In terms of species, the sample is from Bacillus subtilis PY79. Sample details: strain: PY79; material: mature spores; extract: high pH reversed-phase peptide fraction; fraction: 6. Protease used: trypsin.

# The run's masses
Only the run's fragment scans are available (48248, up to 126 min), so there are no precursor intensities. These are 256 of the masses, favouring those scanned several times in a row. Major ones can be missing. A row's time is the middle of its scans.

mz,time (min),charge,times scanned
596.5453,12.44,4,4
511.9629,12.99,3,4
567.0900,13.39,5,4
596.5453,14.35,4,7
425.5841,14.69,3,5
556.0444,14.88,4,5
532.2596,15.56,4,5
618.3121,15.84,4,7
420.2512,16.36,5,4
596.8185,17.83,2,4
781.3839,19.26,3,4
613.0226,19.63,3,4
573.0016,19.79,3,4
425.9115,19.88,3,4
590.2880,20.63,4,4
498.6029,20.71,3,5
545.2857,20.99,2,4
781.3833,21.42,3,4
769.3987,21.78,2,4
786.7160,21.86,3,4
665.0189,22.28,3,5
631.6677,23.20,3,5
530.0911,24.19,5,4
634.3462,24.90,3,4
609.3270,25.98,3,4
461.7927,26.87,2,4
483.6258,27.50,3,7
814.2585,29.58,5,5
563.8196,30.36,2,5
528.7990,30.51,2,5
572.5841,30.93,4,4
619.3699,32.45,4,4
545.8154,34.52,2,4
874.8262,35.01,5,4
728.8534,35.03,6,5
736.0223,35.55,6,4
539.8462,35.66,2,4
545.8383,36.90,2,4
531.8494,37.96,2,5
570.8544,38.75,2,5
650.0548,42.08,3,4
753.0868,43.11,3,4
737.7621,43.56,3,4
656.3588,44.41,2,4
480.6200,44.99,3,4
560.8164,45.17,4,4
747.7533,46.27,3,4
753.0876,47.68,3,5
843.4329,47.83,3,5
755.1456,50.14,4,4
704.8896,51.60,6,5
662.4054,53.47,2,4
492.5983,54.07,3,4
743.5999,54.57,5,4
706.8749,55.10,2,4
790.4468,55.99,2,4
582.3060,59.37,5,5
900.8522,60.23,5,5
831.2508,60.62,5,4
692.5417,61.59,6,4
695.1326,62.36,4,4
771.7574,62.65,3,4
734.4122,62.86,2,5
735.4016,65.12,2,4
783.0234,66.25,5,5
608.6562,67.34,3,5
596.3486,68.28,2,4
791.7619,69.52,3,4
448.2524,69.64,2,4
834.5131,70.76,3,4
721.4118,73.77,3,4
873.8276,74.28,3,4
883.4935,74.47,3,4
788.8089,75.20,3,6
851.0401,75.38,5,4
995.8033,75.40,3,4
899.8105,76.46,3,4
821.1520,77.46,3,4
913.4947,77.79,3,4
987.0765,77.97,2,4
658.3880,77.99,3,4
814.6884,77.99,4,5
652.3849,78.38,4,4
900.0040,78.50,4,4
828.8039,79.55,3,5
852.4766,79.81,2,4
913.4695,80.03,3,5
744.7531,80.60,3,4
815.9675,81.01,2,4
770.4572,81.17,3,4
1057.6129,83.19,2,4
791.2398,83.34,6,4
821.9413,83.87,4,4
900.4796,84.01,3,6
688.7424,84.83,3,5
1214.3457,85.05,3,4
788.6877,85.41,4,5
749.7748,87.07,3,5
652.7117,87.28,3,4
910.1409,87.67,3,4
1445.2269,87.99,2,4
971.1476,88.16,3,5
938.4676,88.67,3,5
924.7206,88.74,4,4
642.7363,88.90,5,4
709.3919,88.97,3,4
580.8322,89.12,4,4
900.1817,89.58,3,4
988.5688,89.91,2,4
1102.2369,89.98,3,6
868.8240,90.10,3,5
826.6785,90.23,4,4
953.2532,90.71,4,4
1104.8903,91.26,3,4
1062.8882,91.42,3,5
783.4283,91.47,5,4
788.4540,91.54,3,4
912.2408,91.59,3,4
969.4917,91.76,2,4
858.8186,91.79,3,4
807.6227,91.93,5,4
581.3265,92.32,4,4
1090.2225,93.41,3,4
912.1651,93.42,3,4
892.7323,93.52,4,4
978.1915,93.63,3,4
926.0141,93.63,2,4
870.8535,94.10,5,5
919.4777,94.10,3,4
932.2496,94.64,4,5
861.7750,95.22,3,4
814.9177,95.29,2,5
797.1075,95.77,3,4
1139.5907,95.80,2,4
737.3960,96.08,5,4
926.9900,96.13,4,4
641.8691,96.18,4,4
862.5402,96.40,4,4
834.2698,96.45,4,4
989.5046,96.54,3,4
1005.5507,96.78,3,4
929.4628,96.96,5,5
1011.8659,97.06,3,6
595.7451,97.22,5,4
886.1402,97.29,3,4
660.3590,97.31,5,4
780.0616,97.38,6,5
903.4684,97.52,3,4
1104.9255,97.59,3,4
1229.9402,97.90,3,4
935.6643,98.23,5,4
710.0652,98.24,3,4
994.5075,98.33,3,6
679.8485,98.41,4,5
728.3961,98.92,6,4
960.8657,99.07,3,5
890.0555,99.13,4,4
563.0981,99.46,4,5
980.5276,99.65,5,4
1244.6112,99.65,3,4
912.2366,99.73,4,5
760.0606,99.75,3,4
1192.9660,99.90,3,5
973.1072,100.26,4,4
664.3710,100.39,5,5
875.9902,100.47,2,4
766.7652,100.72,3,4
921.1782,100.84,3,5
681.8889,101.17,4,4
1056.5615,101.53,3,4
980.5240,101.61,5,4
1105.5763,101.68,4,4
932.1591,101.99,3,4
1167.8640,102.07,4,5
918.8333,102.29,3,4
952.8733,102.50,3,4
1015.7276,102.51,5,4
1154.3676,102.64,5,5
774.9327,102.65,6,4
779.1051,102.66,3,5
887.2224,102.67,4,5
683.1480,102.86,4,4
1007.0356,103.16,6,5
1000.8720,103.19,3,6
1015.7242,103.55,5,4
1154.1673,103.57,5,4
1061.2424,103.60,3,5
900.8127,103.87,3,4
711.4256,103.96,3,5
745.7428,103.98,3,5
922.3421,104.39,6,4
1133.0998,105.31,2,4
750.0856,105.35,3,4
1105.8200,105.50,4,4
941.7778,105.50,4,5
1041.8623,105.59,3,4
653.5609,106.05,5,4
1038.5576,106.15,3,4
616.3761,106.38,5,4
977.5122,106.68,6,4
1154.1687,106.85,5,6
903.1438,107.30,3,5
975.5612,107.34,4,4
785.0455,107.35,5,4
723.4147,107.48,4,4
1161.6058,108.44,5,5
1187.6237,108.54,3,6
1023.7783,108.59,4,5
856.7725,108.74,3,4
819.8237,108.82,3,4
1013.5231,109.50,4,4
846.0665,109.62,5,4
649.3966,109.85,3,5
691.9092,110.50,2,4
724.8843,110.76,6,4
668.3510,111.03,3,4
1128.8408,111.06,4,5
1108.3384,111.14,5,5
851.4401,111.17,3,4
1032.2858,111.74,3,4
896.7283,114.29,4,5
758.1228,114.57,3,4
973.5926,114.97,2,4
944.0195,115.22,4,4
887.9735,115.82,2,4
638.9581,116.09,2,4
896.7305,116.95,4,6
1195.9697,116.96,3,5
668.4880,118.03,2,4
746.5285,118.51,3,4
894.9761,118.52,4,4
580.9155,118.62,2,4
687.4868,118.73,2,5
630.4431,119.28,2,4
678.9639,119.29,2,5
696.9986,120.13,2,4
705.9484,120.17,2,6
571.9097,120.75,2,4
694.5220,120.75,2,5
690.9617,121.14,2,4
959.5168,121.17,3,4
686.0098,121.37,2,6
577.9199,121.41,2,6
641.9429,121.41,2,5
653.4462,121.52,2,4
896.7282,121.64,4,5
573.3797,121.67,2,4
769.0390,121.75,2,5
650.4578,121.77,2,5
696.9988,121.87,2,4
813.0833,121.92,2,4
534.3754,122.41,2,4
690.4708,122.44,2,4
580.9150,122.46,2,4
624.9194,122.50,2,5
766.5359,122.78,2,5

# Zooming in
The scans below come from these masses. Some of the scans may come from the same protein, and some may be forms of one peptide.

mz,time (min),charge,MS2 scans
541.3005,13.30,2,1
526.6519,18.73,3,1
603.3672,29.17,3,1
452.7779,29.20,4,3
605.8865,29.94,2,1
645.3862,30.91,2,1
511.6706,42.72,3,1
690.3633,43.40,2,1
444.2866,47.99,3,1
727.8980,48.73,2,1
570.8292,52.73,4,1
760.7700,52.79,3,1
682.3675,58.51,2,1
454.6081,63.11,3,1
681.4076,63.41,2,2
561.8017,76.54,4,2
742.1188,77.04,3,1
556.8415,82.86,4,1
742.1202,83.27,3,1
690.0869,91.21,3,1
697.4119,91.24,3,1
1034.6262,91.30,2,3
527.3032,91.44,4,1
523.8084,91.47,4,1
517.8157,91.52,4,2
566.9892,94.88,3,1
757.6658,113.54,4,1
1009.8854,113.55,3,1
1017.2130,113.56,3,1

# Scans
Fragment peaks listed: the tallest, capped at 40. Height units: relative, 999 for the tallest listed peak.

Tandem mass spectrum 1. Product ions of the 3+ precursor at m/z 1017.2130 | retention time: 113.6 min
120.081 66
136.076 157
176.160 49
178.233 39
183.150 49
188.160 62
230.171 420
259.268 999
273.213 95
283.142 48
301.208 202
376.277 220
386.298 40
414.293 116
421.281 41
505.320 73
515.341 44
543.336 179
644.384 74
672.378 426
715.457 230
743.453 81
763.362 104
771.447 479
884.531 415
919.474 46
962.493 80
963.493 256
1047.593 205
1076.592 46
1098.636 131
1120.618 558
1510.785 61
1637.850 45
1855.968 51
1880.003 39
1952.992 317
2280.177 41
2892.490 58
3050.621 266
Annotation: 376.277 y1 +K[TMT6plex]; 505.320 y2 +E; 715.457 y4 +PL; 1098.636 y8; 1855.968 y15; 301.208 b1 +[TMT6plex]-A; 414.293 b2 +L; 543.336 b3 +E; 672.378 b4 +E; 771.447 b5 +V; 884.531 b6 +I; 1047.593 b7 +Y; 919.474 y15-H2O++; 273.213 a1; 386.298 a2; 515.341 a3; 644.384 a4; 743.453 a5; 283.142 internal PAN; 120.081 Imm-F; 136.076 Imm-Y; 230.171 whole tag
Peptide: [TMT6plex]-ALEEVIYFASYVVTDPANTPLEK[TMT6plex] and a sodium ion in place of a proton (+21.982 Da), position not fixed by the fragments (confidence 90%)
From: DNA-directed RNA polymerase subunit beta' (rpoC, P37871)

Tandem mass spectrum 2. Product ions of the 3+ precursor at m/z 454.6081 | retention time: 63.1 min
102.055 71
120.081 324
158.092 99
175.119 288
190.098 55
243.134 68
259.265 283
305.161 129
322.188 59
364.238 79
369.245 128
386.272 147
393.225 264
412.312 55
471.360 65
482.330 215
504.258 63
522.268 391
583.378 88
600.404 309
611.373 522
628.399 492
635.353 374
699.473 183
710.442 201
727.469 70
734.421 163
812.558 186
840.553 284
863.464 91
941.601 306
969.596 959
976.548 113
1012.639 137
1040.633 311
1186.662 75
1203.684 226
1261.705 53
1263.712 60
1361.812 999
Annotation: 175.119 y1 +R; 322.188 y2 +F; 393.225 y3 +A; 522.268 y4 +E; 635.353 y5 +L; 734.421 y6 +V; 863.464 y7 +E; 976.548 y8 +L; 386.272 b1 +[TMT6plex]-R; 628.399 b3 +LE; 727.469 b4 +V; 364.238 b4++; 840.553 b5 +L; 969.596 b6 +E; 1040.633 b7 +A; 158.092 y1-NH3; 305.161 y2-NH3; 504.258 y4-H2O; 482.330 b2-NH3; 611.373 b3-NH3; 710.442 b4-NH3; 471.360 a2; 600.404 a3; 699.473 a4; 812.558 a5; 941.601 a6; 1012.639 a7; 1361.812 parent; 243.134 internal LE; 102.055 Imm-E; 120.081 Imm-F
Peptide: [TMT6plex]-RLEVLEAFR (confidence 99%)
From: DNA-directed RNA polymerase subunit beta' (rpoC, P37871)

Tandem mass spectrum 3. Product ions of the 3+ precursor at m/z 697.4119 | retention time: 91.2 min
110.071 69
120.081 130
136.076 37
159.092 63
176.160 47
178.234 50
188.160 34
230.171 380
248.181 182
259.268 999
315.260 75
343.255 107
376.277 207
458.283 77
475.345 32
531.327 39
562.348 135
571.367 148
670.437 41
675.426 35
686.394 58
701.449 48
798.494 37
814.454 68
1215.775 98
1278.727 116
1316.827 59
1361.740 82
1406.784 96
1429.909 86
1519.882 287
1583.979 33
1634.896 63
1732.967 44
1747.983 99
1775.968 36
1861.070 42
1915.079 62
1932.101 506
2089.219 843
Annotation: 376.277 y1 +K[TMT6plex]; 1278.727 y9; 1406.784 y11 +GA; 1519.882 y12 +L; 1634.896 y13 +D; 1747.983 y14 +L; 343.255 b1 +[TMT6plex]-L; 571.367 b3 +LD; 315.260 a1; 230.171 whole tag
Peptide: [TMT6plex]-LLDLGAPSIIVQNEK[TMT6plex] with a sodium ion in place of a proton (+21.982 Da) (unlocalised) (confidence 35%)
From: DNA-directed RNA polymerase subunit beta' (rpoC, P37871), if the peptide is right

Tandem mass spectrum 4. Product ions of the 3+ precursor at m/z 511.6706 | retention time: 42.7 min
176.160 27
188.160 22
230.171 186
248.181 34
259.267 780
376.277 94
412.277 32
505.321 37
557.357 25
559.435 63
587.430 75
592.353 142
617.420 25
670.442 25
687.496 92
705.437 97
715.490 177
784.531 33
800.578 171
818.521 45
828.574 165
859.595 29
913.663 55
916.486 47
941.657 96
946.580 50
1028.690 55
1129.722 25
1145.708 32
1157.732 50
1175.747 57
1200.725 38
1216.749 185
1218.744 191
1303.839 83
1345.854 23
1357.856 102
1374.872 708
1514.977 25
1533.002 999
Annotation: 376.277 y1 +K[TMT6plex]; 505.321 y2 +E; 592.353 y3 +S; 705.437 y4 +L; 818.521 y5 +L; 946.580 y6 +Q; 587.430 b1 +[TMT6plex]-K[TMT6plex]; 715.490 b2 +Q; 828.574 b3 +L; 941.657 b4 +L; 1028.690 b5 +S; 1157.732 b6 +E; 559.435 a1; 687.496 a2; 800.578 a3; 913.663 a4; 1533.002 parent; 230.171 whole tag
Peptide: [TMT6plex]-K[TMT6plex]QLLSEK[TMT6plex] (confidence 99%)
From: DNA-directed RNA polymerase subunit beta' (rpoC, P37871) (or a close relative)

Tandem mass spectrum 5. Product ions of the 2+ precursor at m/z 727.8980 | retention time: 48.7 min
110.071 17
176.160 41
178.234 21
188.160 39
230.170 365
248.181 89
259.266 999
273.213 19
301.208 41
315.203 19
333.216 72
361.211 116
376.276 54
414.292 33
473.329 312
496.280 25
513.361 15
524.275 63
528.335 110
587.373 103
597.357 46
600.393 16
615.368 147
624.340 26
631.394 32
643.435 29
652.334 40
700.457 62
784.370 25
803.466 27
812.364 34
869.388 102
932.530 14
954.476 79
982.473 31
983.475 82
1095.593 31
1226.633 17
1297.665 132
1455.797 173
Annotation: 376.276 y1 +K[TMT6plex]; 473.329 y2 +P; 643.435 y4 +GL; 803.466 y5 +C[Carbamidomethyl]; 361.211 b1 +[TMT6plex]-M; 524.275 b2 +Y; 652.334 b3 +Q; 812.364 b4 +C[Carbamidomethyl]; 869.388 b5 +G; 982.473 b6 +L; 333.216 a1; 496.280 a2; 624.340 a3; 784.370 a4; 954.476 a6; 230.170 whole tag
Peptide: [TMT6plex]-MYQC[Carbamidomethyl]GLPK[TMT6plex] (confidence 99%)
From: DNA-directed RNA polymerase subunit beta' (rpoC, P37871)

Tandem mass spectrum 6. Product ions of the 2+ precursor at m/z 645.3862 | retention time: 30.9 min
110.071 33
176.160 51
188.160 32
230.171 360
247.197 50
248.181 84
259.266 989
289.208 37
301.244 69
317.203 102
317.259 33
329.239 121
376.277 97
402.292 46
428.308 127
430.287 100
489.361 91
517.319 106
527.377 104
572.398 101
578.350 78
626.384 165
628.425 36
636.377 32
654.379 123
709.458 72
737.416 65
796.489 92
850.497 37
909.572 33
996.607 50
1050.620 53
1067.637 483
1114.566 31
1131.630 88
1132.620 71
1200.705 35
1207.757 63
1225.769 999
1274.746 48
Annotation: 376.277 y1 +K[TMT6plex]; 489.361 y2 +L; 317.203 b1 +[TMT6plex]-S; 430.287 b2 +L; 517.319 b3 +S; 654.379 b4 +H; 572.398 y3-CH4SO; 709.458 y4-CH4SO; 796.489 y5-CH4SO; 909.572 y6-CH4SO; 737.416 b5-CH4SO; 850.497 b6-CH4SO; 289.208 a1; 402.292 a2; 626.384 a4; 636.377 parent-H2O++; 110.071 Imm-H; 230.171 whole tag
Peptide: [TMT6plex]-SLSHM[Oxidation]LK[TMT6plex] (confidence 90%)
From: DNA-directed RNA polymerase subunit beta' (rpoC, P37871)

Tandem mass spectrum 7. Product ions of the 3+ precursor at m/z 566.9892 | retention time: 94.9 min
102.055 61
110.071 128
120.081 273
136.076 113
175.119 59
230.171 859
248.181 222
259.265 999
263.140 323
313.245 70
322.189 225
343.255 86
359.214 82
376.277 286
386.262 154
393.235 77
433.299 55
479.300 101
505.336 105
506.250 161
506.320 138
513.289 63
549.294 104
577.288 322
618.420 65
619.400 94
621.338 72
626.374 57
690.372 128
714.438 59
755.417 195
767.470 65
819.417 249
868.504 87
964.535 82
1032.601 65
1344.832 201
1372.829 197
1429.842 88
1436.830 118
Annotation: 263.140 y2 +PF; 767.470 y4 +FK[TMT6plex]; 359.214 b1 +[TMT6plex]-E; 506.250 b2 +M[Oxidation]; 577.288 b3 +A; 690.372 b4 +L; 819.417 b5 +E; 1436.830 b8 +LFK[TMT6plex]; 513.289 b3-CH4SO; 626.374 b4-CH4SO; 755.417 b5-CH4SO; 868.504 b6-CH4SO; 1372.829 b8-CH4SO; 549.294 a3; 618.420 internal LFK[TMT6plex]; 102.055 Imm-E; 120.081 Imm-F; 230.171 whole tag
Peptide: [TMT6plex]-EM[Oxidation]ALELFK[TMT6plex]PF (confidence 99%)
From: DNA-directed RNA polymerase subunit beta' (rpoC, P37871)

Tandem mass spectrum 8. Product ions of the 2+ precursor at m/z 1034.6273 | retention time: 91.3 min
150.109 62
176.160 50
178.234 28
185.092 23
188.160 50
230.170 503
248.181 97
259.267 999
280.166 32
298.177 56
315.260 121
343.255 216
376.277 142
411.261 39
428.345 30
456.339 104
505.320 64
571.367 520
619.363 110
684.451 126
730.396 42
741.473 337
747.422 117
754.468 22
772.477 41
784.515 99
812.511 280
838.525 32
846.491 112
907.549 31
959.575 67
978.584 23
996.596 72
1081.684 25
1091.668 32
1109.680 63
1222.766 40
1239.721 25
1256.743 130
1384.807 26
Annotation: 376.277 y1 +K[TMT6plex]; 505.320 y2 +E; 619.363 y3 +N; 747.422 y4 +Q; 846.491 y5 +V; 959.575 y6 +I; 1256.743 y9 +PSI; 1384.807 y11 +GA; 343.255 b1 +[TMT6plex]-L; 456.339 b2 +L; 571.367 b3 +D; 684.451 b4 +L; 741.473 b5 +G; 812.511 b6 +A; 996.596 b8 +PS; 1109.680 b9 +I; 1222.766 b10 +I; 730.396 y4-NH3; 1239.721 y9-NH3; 978.584 b8-H2O; 1091.668 b9-H2O; 315.260 a1; 428.345 a2; 784.515 a6; 1081.684 a9; 185.092 internal PS; 280.166 internal PSI-H2O; 298.177 internal PSI; 411.261 internal PSII; 230.170 whole tag
Peptide: [TMT6plex]-LLDLGAPSIIVQNEK[TMT6plex] (confidence 99%)
From: DNA-directed RNA polymerase subunit beta' (rpoC, P37871)

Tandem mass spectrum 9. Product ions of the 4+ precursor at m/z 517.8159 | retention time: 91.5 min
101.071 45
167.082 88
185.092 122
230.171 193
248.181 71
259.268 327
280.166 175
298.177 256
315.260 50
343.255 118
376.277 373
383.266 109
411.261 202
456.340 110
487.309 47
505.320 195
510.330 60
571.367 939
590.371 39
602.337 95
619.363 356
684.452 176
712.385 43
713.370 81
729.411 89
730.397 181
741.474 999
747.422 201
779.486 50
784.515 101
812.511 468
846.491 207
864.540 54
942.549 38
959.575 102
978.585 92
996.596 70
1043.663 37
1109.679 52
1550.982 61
The same neutral mass as scan 8, in a different charge state and at about the same time. Recurring here: that scan's b8, b9, y1, y2, y3, y4, y5 and y6.
Annotation: 376.277 y1 +K[TMT6plex]; 505.320 y2 +E; 619.363 y3 +N; 747.422 y4 +Q; 846.491 y5 +V; 959.575 y6 +I; 343.255 b1 +[TMT6plex]-L; 456.340 b2 +L; 571.367 b3 +D; 684.452 b4 +L; 741.474 b5 +G; 812.511 b6 +A; 996.596 b8 +PS; 1109.679 b9 +I; 487.309 y2-H2O; 602.337 y3-NH3; 729.411 y4-H2O; 730.397 y4-NH3; 942.549 y6-NH3; 978.585 b8-H2O; 315.260 a1; 784.515 a6; 167.082 internal PS-H2O; 185.092 internal PS; 280.166 internal PSI-H2O; 298.177 internal PSI; 411.261 internal PSII; 510.330 internal PSIIV; 101.071 Imm-Q; 230.171 whole tag
Peptide: [TMT6plex]-LLDLGAPSIIVQNEK[TMT6plex] (confidence 99%)
From: DNA-directed RNA polymerase subunit beta' (rpoC, P37871)

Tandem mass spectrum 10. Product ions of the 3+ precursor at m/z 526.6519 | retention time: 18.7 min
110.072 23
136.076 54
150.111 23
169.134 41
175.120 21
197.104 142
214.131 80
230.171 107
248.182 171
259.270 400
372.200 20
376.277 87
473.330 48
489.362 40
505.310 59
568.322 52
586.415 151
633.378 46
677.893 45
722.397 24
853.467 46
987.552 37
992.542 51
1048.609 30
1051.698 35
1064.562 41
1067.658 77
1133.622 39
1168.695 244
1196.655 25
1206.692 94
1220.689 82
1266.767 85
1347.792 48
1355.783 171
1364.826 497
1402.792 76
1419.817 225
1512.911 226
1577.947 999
Annotation: 376.277 y1 +K[TMT6plex]; 489.362 y2 +L; 586.415 y3 +P; 1067.658 y8; 1168.695 y9 +T; 1364.826 y11 +PV; 214.131 b2 +GR; 568.322 b6; 722.397 b8 +PG; 992.542 b10 +NR; 1347.792 y11-NH3; 197.104 b2-NH3; 1577.947 parent; 230.171 whole tag
Peptide: GRPVTGPGNRPLK[TMT6plex] (confidence 99%)
From: DNA-directed RNA polymerase subunit beta' (rpoC, P37871)

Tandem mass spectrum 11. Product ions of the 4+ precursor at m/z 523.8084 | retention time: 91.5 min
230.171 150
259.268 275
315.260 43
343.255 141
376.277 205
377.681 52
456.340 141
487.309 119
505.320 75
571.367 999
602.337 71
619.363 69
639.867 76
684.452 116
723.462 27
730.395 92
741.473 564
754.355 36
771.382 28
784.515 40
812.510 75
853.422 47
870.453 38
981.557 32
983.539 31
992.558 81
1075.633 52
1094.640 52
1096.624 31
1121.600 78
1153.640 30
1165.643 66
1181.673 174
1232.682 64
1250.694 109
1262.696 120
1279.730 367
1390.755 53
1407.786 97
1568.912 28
Annotation: nothing assigned
Peptide: no peptide assigned

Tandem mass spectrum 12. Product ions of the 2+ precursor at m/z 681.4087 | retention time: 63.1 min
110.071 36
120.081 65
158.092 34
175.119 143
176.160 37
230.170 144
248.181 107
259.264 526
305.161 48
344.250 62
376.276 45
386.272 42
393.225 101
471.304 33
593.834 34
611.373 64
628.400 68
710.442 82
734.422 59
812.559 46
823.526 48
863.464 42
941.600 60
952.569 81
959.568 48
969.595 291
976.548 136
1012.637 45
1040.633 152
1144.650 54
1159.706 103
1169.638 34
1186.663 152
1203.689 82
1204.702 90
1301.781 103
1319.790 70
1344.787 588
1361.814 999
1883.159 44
Same neutral mass as scan 2, at another charge and at about the same time. The peaks in common include that scan's b3, b6, b7, y1, y3, y6, y7 and y8.
Annotation: 175.119 y1 +R; 393.225 y3 +AF; 734.422 y6 +VLE; 863.464 y7 +E; 976.548 y8 +L; 386.272 b1 +[TMT6plex]-R; 628.400 b3 +LE; 969.595 b6 +VLE; 1040.633 b7 +A; 158.092 y1-NH3; 305.161 y2-NH3; 611.373 b3-NH3; 710.442 b4-NH3; 823.526 b5-NH3; 952.569 b6-NH3; 941.600 a6; 1012.637 a7; 1361.814 parent; 120.081 Imm-F; 230.170 whole tag
Peptide: [TMT6plex]-RLEVLEAFR (confidence 99%)
From: DNA-directed RNA polymerase subunit beta' (rpoC, P37871)

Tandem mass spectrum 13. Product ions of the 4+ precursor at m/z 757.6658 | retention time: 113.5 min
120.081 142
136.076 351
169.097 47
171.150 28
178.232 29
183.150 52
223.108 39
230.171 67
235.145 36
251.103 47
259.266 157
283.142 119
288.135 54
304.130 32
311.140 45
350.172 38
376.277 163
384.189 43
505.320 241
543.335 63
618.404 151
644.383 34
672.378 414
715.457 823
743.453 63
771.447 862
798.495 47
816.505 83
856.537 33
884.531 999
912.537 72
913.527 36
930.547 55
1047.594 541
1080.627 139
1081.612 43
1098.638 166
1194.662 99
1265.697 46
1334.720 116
Compared with scan 1, this peptide measures about 21.98 Da lighter. Shared peaks include that scan's b4, b5, b6, b7, y1, y2, y4 and y8.
Annotation: 376.277 y1 +K[TMT6plex]; 505.320 y2 +E; 618.404 y3 +L; 715.457 y4 +P; 816.505 y5 +T; 930.547 y6 +N; 1098.638 y8 +PA; 543.335 b3 +[TMT6plex]-ALE; 672.378 b4 +E; 771.447 b5 +V; 884.531 b6 +I; 1047.594 b7 +Y; 1194.662 b8 +F; 1265.697 b9 +A; 798.495 y5-H2O; 912.537 y6-H2O; 913.527 y6-NH3; 1080.627 y8-H2O; 1081.612 y8-NH3; 1334.720 b10-H2O; 644.383 a4; 743.453 a5; 856.537 a6; 169.097 internal PA; 223.108 internal SY-CO; 251.103 internal SY; 283.142 internal PAN; 311.140 internal YF; 350.172 internal SYV; 384.189 internal PANT; 120.081 Imm-F; 136.076 Imm-Y; 230.171 whole tag
Peptide: [TMT6plex]-ALEEVIYFASYVVTDPANTPLEK[TMT6plex] (confidence 99%)
From: DNA-directed RNA polymerase subunit beta' (rpoC, P37871)

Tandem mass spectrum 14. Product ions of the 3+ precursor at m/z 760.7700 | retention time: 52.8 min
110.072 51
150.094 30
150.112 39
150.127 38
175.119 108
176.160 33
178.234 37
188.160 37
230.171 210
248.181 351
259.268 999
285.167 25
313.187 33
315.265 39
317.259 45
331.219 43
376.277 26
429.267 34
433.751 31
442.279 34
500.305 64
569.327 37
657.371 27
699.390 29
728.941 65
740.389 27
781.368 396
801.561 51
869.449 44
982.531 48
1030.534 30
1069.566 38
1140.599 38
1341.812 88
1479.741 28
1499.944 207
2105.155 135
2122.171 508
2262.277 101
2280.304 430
Annotation: 175.119 y1 +R; 781.368 y6; 1479.741 y10; 331.219 b1 +[TMT6plex]-T; 801.561 b3 +LK[TMT6plex]; 1499.944 b7; 2280.304 parent; 230.171 whole tag
Peptide: [TMT6plex]-TLK[TMT6plex]PEK[TMT6plex]DGLFC[Carbamidomethyl]ER (confidence 90%)
From: DNA-directed RNA polymerase subunit beta' (rpoC, P37871)

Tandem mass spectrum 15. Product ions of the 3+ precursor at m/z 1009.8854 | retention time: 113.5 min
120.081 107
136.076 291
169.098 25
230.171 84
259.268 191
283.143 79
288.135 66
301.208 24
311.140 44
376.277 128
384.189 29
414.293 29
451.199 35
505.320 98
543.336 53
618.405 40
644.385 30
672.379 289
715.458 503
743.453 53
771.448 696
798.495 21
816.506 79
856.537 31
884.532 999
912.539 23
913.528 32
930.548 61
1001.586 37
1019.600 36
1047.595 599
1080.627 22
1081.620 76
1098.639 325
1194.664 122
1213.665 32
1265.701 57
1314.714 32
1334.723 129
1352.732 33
Same neutral mass as scan 13, in a different charge state and at about the same time. Shared peaks include that scan's b9, y1, y2, y3, y4, y5, y6 and y8.
Annotation: 376.277 y1 +K[TMT6plex]; 505.320 y2 +E; 618.405 y3 +L; 715.458 y4 +P; 816.506 y5 +T; 930.548 y6 +N; 1001.586 y7 +A; 1098.639 y8 +P; 1213.665 y9 +D; 1314.714 y10 +T; 301.208 b1 +[TMT6plex]-A; 414.293 b2 +L; 543.336 b3 +E; 672.379 b4 +E; 771.448 b5 +V; 884.532 b6 +I; 1047.595 b7 +Y; 1194.664 b8 +F; 1265.701 b9 +A; 1352.732 b10 +S; 798.495 y5-H2O; 912.539 y6-H2O; 913.528 y6-NH3; 1080.627 y8-H2O; 1081.620 y8-NH3; 1334.723 b10-H2O; 644.385 a4; 743.453 a5; 856.537 a6; 1019.600 a7; 169.098 internal PA; 283.143 internal PAN; 311.140 internal YF; 384.189 internal PANT; 120.081 Imm-F; 136.076 Imm-Y; 230.171 whole tag
Peptide: [TMT6plex]-ALEEVIYFASYVVTDPANTPLEK[TMT6plex] (confidence 99%)
From: DNA-directed RNA polymerase subunit beta' (rpoC, P37871)

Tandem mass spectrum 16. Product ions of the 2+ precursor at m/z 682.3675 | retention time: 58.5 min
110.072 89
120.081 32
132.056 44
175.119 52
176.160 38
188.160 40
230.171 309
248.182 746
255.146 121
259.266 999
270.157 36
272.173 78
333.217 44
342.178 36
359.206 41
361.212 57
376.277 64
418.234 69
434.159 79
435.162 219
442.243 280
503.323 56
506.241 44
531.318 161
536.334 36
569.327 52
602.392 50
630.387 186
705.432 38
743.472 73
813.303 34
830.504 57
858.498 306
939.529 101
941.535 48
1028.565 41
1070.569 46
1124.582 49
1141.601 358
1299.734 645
Annotation: 175.119 y1 +R; 272.173 y2 +P; 359.206 y3 +S; 506.241 y4 +M[Oxidation]; 361.212 b1 +[TMT6plex]-M; 418.234 b2 +G; 531.318 b3 +L; 630.387 b4 +V; 743.472 b5 +L; 858.498 b6 +D; 255.146 y2-NH3; 342.178 y3-NH3; 442.243 y4-CH4SO; 939.529 y9-CH4SO; 941.535 b7-CH4SO; 1028.565 b8-CH4SO; 333.217 a1; 503.323 a3; 602.392 a4; 830.504 a6; 230.171 whole tag
Peptide: [TMT6plex]-MGLVLDM[Oxidation]SPR (confidence 99%)
From: DNA-directed RNA polymerase subunit beta' (rpoC, P37871)

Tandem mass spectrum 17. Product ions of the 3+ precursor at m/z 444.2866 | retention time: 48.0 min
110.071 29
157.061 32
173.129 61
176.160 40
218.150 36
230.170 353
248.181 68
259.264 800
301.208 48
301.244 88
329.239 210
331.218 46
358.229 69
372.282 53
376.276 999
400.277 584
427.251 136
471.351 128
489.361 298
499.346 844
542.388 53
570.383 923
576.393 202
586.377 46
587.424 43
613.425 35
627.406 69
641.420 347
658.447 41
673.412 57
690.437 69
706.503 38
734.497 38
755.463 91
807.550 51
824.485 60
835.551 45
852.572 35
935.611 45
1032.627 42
Annotation: 376.276 y1 +K[TMT6plex]; 489.361 y2 +L; 576.393 y3 +S; 690.437 y4 +N; 329.239 b1 +[TMT6plex]-V; 400.277 b2 +A; 499.346 b3 +V; 570.383 b4 +A; 641.420 b5 +A; 755.463 b6 +N; 673.412 y4-NH3; 824.485 b7-H2O; 301.244 a1; 372.282 a2; 471.351 a3; 542.388 a4; 613.425 a5; 230.170 whole tag
Peptide: [TMT6plex]-VAVAANSLK[TMT6plex] (confidence 99%)
From: DNA-directed RNA polymerase subunit beta' (rpoC, P37871)

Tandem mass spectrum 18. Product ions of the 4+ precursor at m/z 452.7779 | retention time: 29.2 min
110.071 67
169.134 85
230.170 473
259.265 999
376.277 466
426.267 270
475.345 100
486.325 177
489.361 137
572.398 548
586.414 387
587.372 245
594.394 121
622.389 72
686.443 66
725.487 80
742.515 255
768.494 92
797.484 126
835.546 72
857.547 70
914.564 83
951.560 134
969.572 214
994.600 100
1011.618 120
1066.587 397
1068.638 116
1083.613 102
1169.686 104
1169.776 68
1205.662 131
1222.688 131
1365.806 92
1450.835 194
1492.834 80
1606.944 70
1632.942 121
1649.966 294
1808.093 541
Relative to scan 10, the neutral mass is about 230.15 Da heavier. Shared peaks include that scan's y1, y2 and y3. Shifted by that mass: that scan's b10 to 1222.688.
Annotation: 376.277 y1 +K[TMT6plex]; 489.361 y2 +L; 586.414 y3 +P; 742.515 y4 +R; 857.547 y5 +N[Deamidated]; 914.564 y6 +G; 1011.618 y7 +P; 1068.638 y8 +G; 1169.686 y9 +T; 1365.806 y11 +PV; 797.484 b6; 951.560 b8 +PG; 1066.587 b9 +N[Deamidated]; 1222.688 b10 +R; 725.487 y4-NH3; 426.267 b2-NH3; 622.389 b4-NH3; 1205.662 b10-NH3; 1808.093 parent; 230.170 whole tag
Peptide: [TMT6plex]-GRPVTGPGN[Deamidated]RPLK[TMT6plex] (confidence 98%)
From: DNA-directed RNA polymerase subunit beta' (rpoC, P37871)

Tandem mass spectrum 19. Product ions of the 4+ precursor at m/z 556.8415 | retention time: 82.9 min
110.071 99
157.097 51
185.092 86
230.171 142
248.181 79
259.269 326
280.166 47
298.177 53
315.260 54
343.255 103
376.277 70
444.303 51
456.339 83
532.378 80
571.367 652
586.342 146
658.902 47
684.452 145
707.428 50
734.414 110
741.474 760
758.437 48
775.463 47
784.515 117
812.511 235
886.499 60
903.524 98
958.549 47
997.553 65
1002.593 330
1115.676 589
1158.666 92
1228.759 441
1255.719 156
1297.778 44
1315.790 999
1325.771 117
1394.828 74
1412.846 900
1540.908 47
Compared with scan 8, the neutral mass is about 156.10 Da heavier. Recurring here: scan 8's b1, b2, b3, b4, b5 and b6. Moved by the same mass: that scan's y1 to 532.378 (y2 here), y3 to 775.463 (y4 here), y4 to 903.524 (y5 here), y5 to 1002.593 (y6 here), y6 to 1115.676 (y7 here).
Annotation: 532.378 y2 +K[TMT6plex]R; 775.463 y4 +NE; 903.524 y5 +Q; 1002.593 y6 +V; 1115.676 y7 +I; 1228.759 y8 +I; 1315.790 y9 +S; 1412.846 y10 +P; 1540.908 y12 +GA; 343.255 b1 +[TMT6plex]-L; 456.339 b2 +L; 571.367 b3 +D; 684.452 b4 +L; 741.474 b5 +G; 812.511 b6 +A; 758.437 y4-NH3; 886.499 y5-NH3; 1297.778 y9-H2O; 1394.828 y10-H2O; 315.260 a1; 784.515 a6; 157.097 internal PS-CO; 185.092 internal PS; 280.166 internal PSI-H2O; 298.177 internal PSI; 230.171 whole tag
Peptide: [TMT6plex]-LLDLGAPSIIVQNEK[TMT6plex]R (confidence 99%)
From: DNA-directed RNA polymerase subunit beta' (rpoC, P37871)

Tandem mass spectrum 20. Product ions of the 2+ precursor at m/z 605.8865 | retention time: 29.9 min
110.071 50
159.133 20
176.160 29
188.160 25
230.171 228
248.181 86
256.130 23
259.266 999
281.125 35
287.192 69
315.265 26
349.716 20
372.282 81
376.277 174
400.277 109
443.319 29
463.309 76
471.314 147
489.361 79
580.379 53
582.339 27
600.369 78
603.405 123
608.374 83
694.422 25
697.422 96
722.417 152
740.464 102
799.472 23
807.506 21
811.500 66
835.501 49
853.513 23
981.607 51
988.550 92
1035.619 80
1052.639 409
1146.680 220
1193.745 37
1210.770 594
Annotation: 376.277 y1 +K[TMT6plex]; 489.361 y2 +I; 603.405 y3 +N; 740.464 y4 +H; 811.500 y5 +A; 287.192 b1 +[TMT6plex]-G; 400.277 b2 +L; 471.314 b3 +A; 608.374 b4 +H; 722.417 b5 +N; 835.501 b6 +I; 372.282 a2; 443.319 a3; 580.379 a4; 694.422 a5; 807.506 a6; 1210.770 parent; 110.071 Imm-H; 230.171 whole tag
Peptide: [TMT6plex]-GLAHNIK[TMT6plex] (confidence 99%)
From: DNA-directed RNA polymerase subunit beta' (rpoC, P37871)

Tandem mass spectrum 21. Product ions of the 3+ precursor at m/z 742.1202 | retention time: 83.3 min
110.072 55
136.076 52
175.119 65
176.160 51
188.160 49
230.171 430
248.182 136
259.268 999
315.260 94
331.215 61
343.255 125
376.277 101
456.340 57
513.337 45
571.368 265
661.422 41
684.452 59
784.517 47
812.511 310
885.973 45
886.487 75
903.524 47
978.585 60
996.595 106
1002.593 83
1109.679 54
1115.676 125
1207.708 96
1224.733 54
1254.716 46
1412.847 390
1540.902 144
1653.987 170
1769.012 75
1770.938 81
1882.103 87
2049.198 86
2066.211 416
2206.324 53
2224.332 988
The same neutral mass as scan 19, in a different charge state and at about the same time. Shared peaks include scan 19's b3, b4, b6, y5, y6, y7, y10 and y12.
Annotation: 175.119 y1 +R; 661.422 y3 +EK[TMT6plex]; 331.215 y3++; 903.524 y5 +QN; 1002.593 y6 +V; 1115.676 y7 +I; 1412.847 y10 +PSI; 1540.902 y12 +GA; 1653.987 y13 +L; 1769.012 y14 +D; 1882.103 y15 +L; 343.255 b1 +[TMT6plex]-L; 456.340 b2 +L; 571.368 b3 +D; 684.452 b4 +L; 812.511 b6 +GA; 996.595 b8 +PS; 1109.679 b9 +I; 978.585 b8-H2O; 315.260 a1; 784.517 a6; 230.171 whole tag
Peptide: [TMT6plex]-LLDLGAPSIIVQNEK[TMT6plex]R (confidence 99%)
From: DNA-directed RNA polymerase subunit beta' (rpoC, P37871)

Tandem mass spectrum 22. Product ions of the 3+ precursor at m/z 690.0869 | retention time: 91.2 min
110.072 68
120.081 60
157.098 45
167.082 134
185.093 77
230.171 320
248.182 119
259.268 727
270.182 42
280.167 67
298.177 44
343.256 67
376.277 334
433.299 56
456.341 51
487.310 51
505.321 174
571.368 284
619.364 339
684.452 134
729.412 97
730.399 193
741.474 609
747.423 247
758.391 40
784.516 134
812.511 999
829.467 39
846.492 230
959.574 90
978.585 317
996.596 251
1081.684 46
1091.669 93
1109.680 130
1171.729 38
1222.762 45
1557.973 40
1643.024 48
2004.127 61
Same neutral mass as scan 8, at another charge and at about the same time. The peaks in common include that scan's b9, b10, y1, y2, y3, y4, y5 and y6.
Annotation: 376.277 y1 +K[TMT6plex]; 505.321 y2 +E; 619.364 y3 +N; 747.423 y4 +Q; 846.492 y5 +V; 959.574 y6 +I; 343.256 b1 +[TMT6plex]-L; 456.341 b2 +L; 571.368 b3 +D; 684.452 b4 +L; 741.474 b5 +G; 812.511 b6 +A; 996.596 b8 +PS; 1109.680 b9 +I; 1222.762 b10 +I; 487.310 y2-H2O; 729.412 y4-H2O; 730.399 y4-NH3; 829.467 y5-NH3; 978.585 b8-H2O; 1091.669 b9-H2O; 784.516 a6; 1081.684 a9; 157.098 internal PS-CO; 167.082 internal PS-H2O; 185.093 internal PS; 280.167 internal PSI-H2O; 298.177 internal PSI; 230.171 whole tag
Peptide: [TMT6plex]-LLDLGAPSIIVQNEK[TMT6plex] (confidence 99%)
From: DNA-directed RNA polymerase subunit beta' (rpoC, P37871)

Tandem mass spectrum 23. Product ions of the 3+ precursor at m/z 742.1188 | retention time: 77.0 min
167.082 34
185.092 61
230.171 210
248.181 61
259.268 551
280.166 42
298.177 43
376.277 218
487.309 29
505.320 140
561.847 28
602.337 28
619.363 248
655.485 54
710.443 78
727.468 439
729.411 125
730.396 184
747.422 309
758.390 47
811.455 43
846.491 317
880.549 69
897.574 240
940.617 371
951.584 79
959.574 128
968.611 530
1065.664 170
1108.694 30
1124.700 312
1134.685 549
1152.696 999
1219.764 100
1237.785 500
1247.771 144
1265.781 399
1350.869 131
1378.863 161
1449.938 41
Relative to scan 8, this peptide measures about 156.09 Da heavier. The peaks in common include that scan's y1, y2, y3, y4, y5 and y6. Shifted by that mass: that scan's b3 to 727.468 (b4 here), b5 to 897.574 (b6 here), b6 to 968.611 (b7 here), b8 to 1152.696 (b9 here), b9 to 1265.781 (b10 here).
Annotation: 376.277 y1 +K[TMT6plex]; 505.320 y2 +E; 619.363 y3 +N; 747.422 y4 +Q; 846.491 y5 +V; 959.574 y6 +I; 727.468 b4; 897.574 b6 +LG; 968.611 b7 +A; 1065.664 b8 +P; 1152.696 b9 +S; 1265.781 b10 +I; 1378.863 b11 +I; 487.309 y2-H2O; 602.337 y3-NH3; 729.411 y4-H2O; 730.396 y4-NH3; 710.443 b4-NH3; 880.549 b6-NH3; 951.584 b7-NH3; 1134.685 b9-H2O; 1247.771 b10-H2O; 940.617 a7; 1124.700 a9; 1237.785 a10; 1350.869 a11; 167.082 internal PS-H2O; 185.092 internal PS; 280.166 internal PSI-H2O; 298.177 internal PSI; 230.171 whole tag
Peptide: [TMT6plex]-RLLDLGAPSIIVQNEK[TMT6plex] (confidence 99%)
From: DNA-directed RNA polymerase subunit beta' (rpoC, P37871)

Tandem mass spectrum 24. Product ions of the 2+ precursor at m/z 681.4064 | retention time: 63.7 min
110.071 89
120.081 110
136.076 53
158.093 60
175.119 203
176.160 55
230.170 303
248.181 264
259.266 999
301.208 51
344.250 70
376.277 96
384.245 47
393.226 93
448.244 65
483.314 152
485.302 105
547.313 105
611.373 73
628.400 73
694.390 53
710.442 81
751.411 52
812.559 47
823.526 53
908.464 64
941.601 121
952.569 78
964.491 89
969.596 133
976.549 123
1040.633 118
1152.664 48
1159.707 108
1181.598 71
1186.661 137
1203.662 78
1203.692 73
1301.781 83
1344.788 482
Same neutral mass as scan 2, at another charge. Recurring here: scan 2's b3, b6, b7, y1, y3 and y8.
Annotation: 175.119 y1 +R; 393.226 y3 +AF; 976.549 y8; 628.400 b3 +[TMT6plex]-RLE; 969.596 b6 +VLE; 485.302 b6++; 1040.633 b7 +A; 158.093 y1-NH3; 611.373 b3-NH3; 710.442 b4-NH3; 823.526 b5-NH3; 952.569 b6-NH3; 941.601 a6; 120.081 Imm-F; 230.170 whole tag
Peptide: [TMT6plex]-RLEVLEAFR (confidence 99%)
From: DNA-directed RNA polymerase subunit beta' (rpoC, P37871)

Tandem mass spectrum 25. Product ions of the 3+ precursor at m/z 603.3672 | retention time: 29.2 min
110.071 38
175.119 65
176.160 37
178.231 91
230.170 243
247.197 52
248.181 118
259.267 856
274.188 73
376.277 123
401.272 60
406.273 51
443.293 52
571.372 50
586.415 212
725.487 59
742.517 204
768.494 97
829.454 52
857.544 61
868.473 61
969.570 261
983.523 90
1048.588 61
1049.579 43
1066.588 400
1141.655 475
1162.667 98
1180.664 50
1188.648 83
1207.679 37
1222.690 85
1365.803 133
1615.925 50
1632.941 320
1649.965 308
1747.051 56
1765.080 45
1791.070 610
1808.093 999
Same neutral mass as scan 18, at another charge and at about the same time. Recurring here: that scan's b9, b10, y1, y3, y4, y5 and y11.
Annotation: 376.277 y1 +K[TMT6plex]; 586.415 y3 +PL; 742.517 y4 +R; 857.544 y5 +N[Deamidated]; 1365.803 y11; 443.293 b2 +[TMT6plex]-GR; 1066.588 b9; 1222.690 b10 +R; 725.487 y4-NH3; 1808.093 parent; 230.170 whole tag
Peptide: [TMT6plex]-GRPVTGPGN[Deamidated]RPLK[TMT6plex] (confidence 75%)
From: DNA-directed RNA polymerase subunit beta' (rpoC, P37871), if the peptide is right

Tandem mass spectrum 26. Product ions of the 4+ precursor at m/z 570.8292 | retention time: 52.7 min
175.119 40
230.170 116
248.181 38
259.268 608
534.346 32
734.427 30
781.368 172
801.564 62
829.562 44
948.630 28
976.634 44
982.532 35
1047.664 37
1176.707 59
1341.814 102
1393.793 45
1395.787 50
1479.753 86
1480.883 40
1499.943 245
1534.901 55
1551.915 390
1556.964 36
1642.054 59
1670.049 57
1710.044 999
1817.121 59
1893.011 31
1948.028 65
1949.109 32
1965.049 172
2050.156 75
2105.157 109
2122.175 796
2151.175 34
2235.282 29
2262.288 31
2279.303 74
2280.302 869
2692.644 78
The same neutral mass as scan 14, in a different charge state and at about the same time. Recurring here: scan 14's b3, b7, y1, y6 and y10.
Annotation: 175.119 y1 +R; 781.368 y6; 1479.753 y10; 801.564 b3 +[TMT6plex]-TLK[TMT6plex]; 1499.943 b7; 1556.964 b8 +G; 1670.049 b9 +L; 1817.121 b10 +F; 1642.054 a9; 2280.302 parent; 230.170 whole tag
Peptide: [TMT6plex]-TLK[TMT6plex]PEK[TMT6plex]DGLFC[Carbamidomethyl]ER (confidence 90%)
From: DNA-directed RNA polymerase subunit beta' (rpoC, P37871)

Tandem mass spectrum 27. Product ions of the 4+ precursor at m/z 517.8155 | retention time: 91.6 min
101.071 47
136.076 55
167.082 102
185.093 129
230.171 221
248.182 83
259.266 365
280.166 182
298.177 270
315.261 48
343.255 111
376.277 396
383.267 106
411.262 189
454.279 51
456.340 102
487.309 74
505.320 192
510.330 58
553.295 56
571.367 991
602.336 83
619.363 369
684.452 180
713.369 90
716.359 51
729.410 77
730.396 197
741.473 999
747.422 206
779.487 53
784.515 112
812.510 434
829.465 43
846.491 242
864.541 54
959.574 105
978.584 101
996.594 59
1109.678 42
The same precursor as scan 9 and at about the same time. The peaks in common include scan 9's b8, b9, y1, y2, y3, y4, y5 and y6.
Annotation: 376.277 y1 +K[TMT6plex]; 505.320 y2 +E; 619.363 y3 +N; 747.422 y4 +Q; 846.491 y5 +V; 959.574 y6 +I; 343.255 b1 +[TMT6plex]-L; 456.340 b2 +L; 571.367 b3 +D; 684.452 b4 +L; 741.473 b5 +G; 812.510 b6 +A; 996.594 b8 +PS; 1109.678 b9 +I; 487.309 y2-H2O; 602.336 y3-NH3; 729.410 y4-H2O; 730.396 y4-NH3; 829.465 y5-NH3; 978.584 b8-H2O; 315.261 a1; 784.515 a6; 167.082 internal PS-H2O; 185.093 internal PS; 280.166 internal PSI-H2O; 298.177 internal PSI; 411.262 internal PSII; 510.330 internal PSIIV; 101.071 Imm-Q; 230.171 whole tag
Peptide: [TMT6plex]-LLDLGAPSIIVQNEK[TMT6plex] (confidence 99%)
From: DNA-directed RNA polymerase subunit beta' (rpoC, P37871)

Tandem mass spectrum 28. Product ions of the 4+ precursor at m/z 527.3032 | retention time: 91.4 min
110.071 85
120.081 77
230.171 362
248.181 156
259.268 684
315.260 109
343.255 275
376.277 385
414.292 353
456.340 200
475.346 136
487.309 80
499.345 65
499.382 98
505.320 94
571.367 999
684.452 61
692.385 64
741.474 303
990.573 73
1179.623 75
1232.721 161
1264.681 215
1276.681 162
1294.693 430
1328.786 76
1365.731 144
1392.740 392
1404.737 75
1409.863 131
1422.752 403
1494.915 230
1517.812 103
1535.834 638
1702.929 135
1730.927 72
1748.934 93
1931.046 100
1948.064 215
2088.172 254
Relative to scan 8, the neutral mass is about 37.94 Da heavier. Shared peaks include scan 8's b1, b2, b3, b4, b5 and y1. Shifted by that mass: that scan's y9 to 1294.693, y11 to 1422.752.
Annotation: 376.277 y1 +K[TMT6plex]; 1294.693 y9; 1365.731 y10 +A; 1422.752 y11 +G; 1535.834 y12 +L; 343.255 b1 +[TMT6plex]-L; 456.340 b2 +L; 571.367 b3 +D; 684.452 b4 +L; 741.474 b5 +G; 1730.927 b14; 1179.623 y8-H2O; 1276.681 y9-H2O; 1404.737 y11-H2O; 1517.812 y12-H2O; 315.260 a1; 1702.929 a14; 230.171 whole tag
Peptide: [TMT6plex]-LLDLGAPSIIVQNEK[TMT6plex] + a calcium ion in place of two protons (+37.947 Da) (site open) (confidence 90%)
From: DNA-directed RNA polymerase subunit beta' (rpoC, P37871)

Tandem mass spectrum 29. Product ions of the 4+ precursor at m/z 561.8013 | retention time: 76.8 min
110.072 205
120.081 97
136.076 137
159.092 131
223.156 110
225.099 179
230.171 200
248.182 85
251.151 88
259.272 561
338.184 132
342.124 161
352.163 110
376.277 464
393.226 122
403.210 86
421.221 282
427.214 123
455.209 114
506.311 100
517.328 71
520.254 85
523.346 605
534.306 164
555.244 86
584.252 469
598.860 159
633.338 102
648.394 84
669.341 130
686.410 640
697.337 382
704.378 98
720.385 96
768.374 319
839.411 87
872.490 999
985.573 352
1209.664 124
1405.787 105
Annotation: 376.277 y1 +K[TMT6plex]; 523.346 y2 +F; 686.410 y3 +Y; 872.490 y4 +W; 985.573 y5 +I; 1209.664 y7 +SH; 1405.787 y9 +PV; 342.124 b3 +M[Oxidation]GH; 455.209 b4 +I; 584.252 b5 +E; 697.337 b6 +L; 768.374 b7 +A; 839.411 b8 +A; 520.254 b5-CH4SO; 633.338 b6-CH4SO; 704.378 b7-CH4SO; 427.214 a4; 669.341 a6; 223.156 internal HI-CO; 225.099 internal SH; 251.151 internal HI; 338.184 internal SHI; 421.221 internal PVSH; 534.306 internal PVSHI; 720.385 internal PVSHIW; 110.072 Imm-H; 120.081 Imm-F; 136.076 Imm-Y; 159.092 Imm-W; 230.171 whole tag
Peptide: M[Oxidation]GHIELAAPVSHIWYFK[TMT6plex] (confidence 98%)
From: DNA-directed RNA polymerase subunit beta' (rpoC, P37871)

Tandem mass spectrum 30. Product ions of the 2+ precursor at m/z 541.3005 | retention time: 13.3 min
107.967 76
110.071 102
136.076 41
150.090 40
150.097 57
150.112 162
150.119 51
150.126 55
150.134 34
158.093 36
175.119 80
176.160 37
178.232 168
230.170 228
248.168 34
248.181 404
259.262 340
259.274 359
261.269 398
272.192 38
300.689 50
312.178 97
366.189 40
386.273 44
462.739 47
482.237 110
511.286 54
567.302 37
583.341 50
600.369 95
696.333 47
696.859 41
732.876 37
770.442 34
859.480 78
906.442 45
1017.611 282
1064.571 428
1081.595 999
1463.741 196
Annotation: 175.119 y1 +R; 482.237 y4 +YSG; 696.333 y6 +VD; 386.273 b1 +[TMT6plex]-R; 600.369 b3 +VD; 158.093 y1-NH3; 583.341 b3-NH3; 1081.595 parent; 136.076 Imm-Y; 230.170 whole tag
Peptide: [TMT6plex]-RVDYSGR (confidence 85%)
From: DNA-directed RNA polymerase subunit beta' (rpoC, P37871)

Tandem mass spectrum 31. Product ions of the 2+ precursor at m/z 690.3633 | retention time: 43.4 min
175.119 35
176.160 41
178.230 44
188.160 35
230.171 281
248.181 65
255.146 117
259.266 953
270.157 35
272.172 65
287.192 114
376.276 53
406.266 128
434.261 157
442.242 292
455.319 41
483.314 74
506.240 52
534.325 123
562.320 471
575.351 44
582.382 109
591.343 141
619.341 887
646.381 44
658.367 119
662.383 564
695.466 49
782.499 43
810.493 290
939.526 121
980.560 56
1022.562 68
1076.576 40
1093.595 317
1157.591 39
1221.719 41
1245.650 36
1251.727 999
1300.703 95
Against scan 16, this peptide measures about 15.99 Da heavier. The peaks in common include that scan's y1, y2 and y4. Shifted by that mass: scan 16's b4 to 646.381.
Annotation: 175.119 y1 +R; 272.172 y2 +P; 506.240 y4 +M[Oxidation]S; 646.381 b4; 255.146 y2-NH3; 442.242 y4-CH4SO; 939.526 y9-CH4SO; 483.314 b3-CH4SO; 582.382 b4-CH4SO; 695.466 b5-CH4SO; 810.493 b6-CH4SO; 658.367 parent-CH4SO++; 230.171 whole tag
Peptide: [TMT6plex]-M[Oxidation]GLVLDM[Oxidation]SPR (confidence 90%)
From: DNA-directed RNA polymerase subunit beta' (rpoC, P37871)

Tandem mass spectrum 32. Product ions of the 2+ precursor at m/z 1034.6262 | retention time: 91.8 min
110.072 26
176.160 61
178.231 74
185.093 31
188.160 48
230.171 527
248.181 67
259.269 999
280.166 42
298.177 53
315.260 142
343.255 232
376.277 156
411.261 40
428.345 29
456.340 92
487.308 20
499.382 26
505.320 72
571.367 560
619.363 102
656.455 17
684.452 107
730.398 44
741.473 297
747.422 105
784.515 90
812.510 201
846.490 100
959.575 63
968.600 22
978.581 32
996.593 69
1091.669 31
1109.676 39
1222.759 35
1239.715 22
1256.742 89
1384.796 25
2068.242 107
The same neutral mass as scan 22, in a different charge state. Recurring here: scan 22's b9, b10, y1, y2, y3, y4, y5 and y6.
Annotation: 376.277 y1 +K[TMT6plex]; 505.320 y2 +E; 619.363 y3 +N; 747.422 y4 +Q; 846.490 y5 +V; 959.575 y6 +I; 1256.742 y9 +PSI; 1384.796 y11 +GA; 343.255 b1 +[TMT6plex]-L; 456.340 b2 +L; 571.367 b3 +D; 684.452 b4 +L; 741.473 b5 +G; 812.510 b6 +A; 996.593 b8 +PS; 1109.676 b9 +I; 1222.759 b10 +I; 487.308 y2-H2O; 730.398 y4-NH3; 1239.715 y9-NH3; 978.581 b8-H2O; 1091.669 b9-H2O; 315.260 a1; 428.345 a2; 656.455 a4; 784.515 a6; 968.600 a8; 2068.242 parent; 185.093 internal PS; 280.166 internal PSI-H2O; 298.177 internal PSI; 411.261 internal PSII; 230.171 whole tag
Peptide: [TMT6plex]-LLDLGAPSIIVQNEK[TMT6plex] (confidence 99%)
From: DNA-directed RNA polymerase subunit beta' (rpoC, P37871)

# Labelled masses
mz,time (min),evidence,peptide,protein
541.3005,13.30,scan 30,[TMT6plex]-RVDYSGR,rpoC
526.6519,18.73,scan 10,GRPVTGPGNRPLK[TMT6plex],rpoC
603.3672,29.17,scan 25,[TMT6plex]-GRPVTGPGN[Deamidated]RPLK[TMT6plex] (uncertain),"rpoC, if the peptide is right"
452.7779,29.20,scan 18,[TMT6plex]-GRPVTGPGN[Deamidated]RPLK[TMT6plex],rpoC
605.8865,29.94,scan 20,[TMT6plex]-GLAHNIK[TMT6plex],rpoC
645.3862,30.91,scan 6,[TMT6plex]-SLSHM[Oxidation]LK[TMT6plex],rpoC
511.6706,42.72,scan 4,[TMT6plex]-K[TMT6plex]QLLSEK[TMT6plex],rpoC (or a close relative)
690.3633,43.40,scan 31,[TMT6plex]-M[Oxidation]GLVLDM[Oxidation]SPR,rpoC
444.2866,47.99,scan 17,[TMT6plex]-VAVAANSLK[TMT6plex],rpoC
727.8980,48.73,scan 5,[TMT6plex]-MYQC[Carbamidomethyl]GLPK[TMT6plex],rpoC
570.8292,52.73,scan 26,[TMT6plex]-TLK[TMT6plex]PEK[TMT6plex]DGLFC[Carbamidomethyl]ER,rpoC
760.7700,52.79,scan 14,[TMT6plex]-TLK[TMT6plex]PEK[TMT6plex]DGLFC[Carbamidomethyl]ER,rpoC
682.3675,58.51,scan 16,[TMT6plex]-MGLVLDM[Oxidation]SPR,rpoC
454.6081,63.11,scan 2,[TMT6plex]-RLEVLEAFR,rpoC
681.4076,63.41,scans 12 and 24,[TMT6plex]-RLEVLEAFR,rpoC
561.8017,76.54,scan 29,M[Oxidation]GHIELAAPVSHIWYFK[TMT6plex],rpoC
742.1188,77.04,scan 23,[TMT6plex]-RLLDLGAPSIIVQNEK[TMT6plex],rpoC
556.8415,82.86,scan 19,[TMT6plex]-LLDLGAPSIIVQNEK[TMT6plex]R,rpoC
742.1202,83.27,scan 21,[TMT6plex]-LLDLGAPSIIVQNEK[TMT6plex]R,rpoC
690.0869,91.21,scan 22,[TMT6plex]-LLDLGAPSIIVQNEK[TMT6plex],rpoC
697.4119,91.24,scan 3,[TMT6plex]-LLDLGAPSIIVQNEK[TMT6plex] + a sodium ion in place of a proton (+21.982 Da) (site open) (only a guess),"rpoC, if the peptide is right"
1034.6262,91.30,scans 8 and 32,[TMT6plex]-LLDLGAPSIIVQNEK[TMT6plex],rpoC
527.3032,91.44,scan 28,"[TMT6plex]-LLDLGAPSIIVQNEK[TMT6plex], carrying a calcium ion in place of two protons (+37.947 Da) at an undetermined site",rpoC
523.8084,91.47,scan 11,unknown,-
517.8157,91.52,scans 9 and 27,[TMT6plex]-LLDLGAPSIIVQNEK[TMT6plex],rpoC
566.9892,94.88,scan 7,[TMT6plex]-EM[Oxidation]ALELFK[TMT6plex]PF,rpoC
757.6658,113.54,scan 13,[TMT6plex]-ALEEVIYFASYVVTDPANTPLEK[TMT6plex],rpoC
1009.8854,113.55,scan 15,[TMT6plex]-ALEEVIYFASYVVTDPANTPLEK[TMT6plex],rpoC
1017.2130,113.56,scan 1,"[TMT6plex]-ALEEVIYFASYVVTDPANTPLEK[TMT6plex] plus a sodium ion in place of a proton (+21.982 Da), site not determined",rpoC

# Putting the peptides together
- Scans 1, 2, 4, 5, 6, 7, 8, 9, 10, 12, 13, 14, 15, 16, 17, 18, 19, 20, 21, 22, 23, 24, 26, 27, 28, 29, 30, 31 and 32: 16 peptides of DNA-directed RNA polymerase subunit beta' (rpoC, P37871). These scans cover residues 38-50, 92-108, 114-153, 209-217, 270-286, 302-321, 335-341, 352-369, 378-384 and 537-545 of its 1199 residues. 1 of the peptides could also come from a close relative. Scans 3 and 25 may belong here too.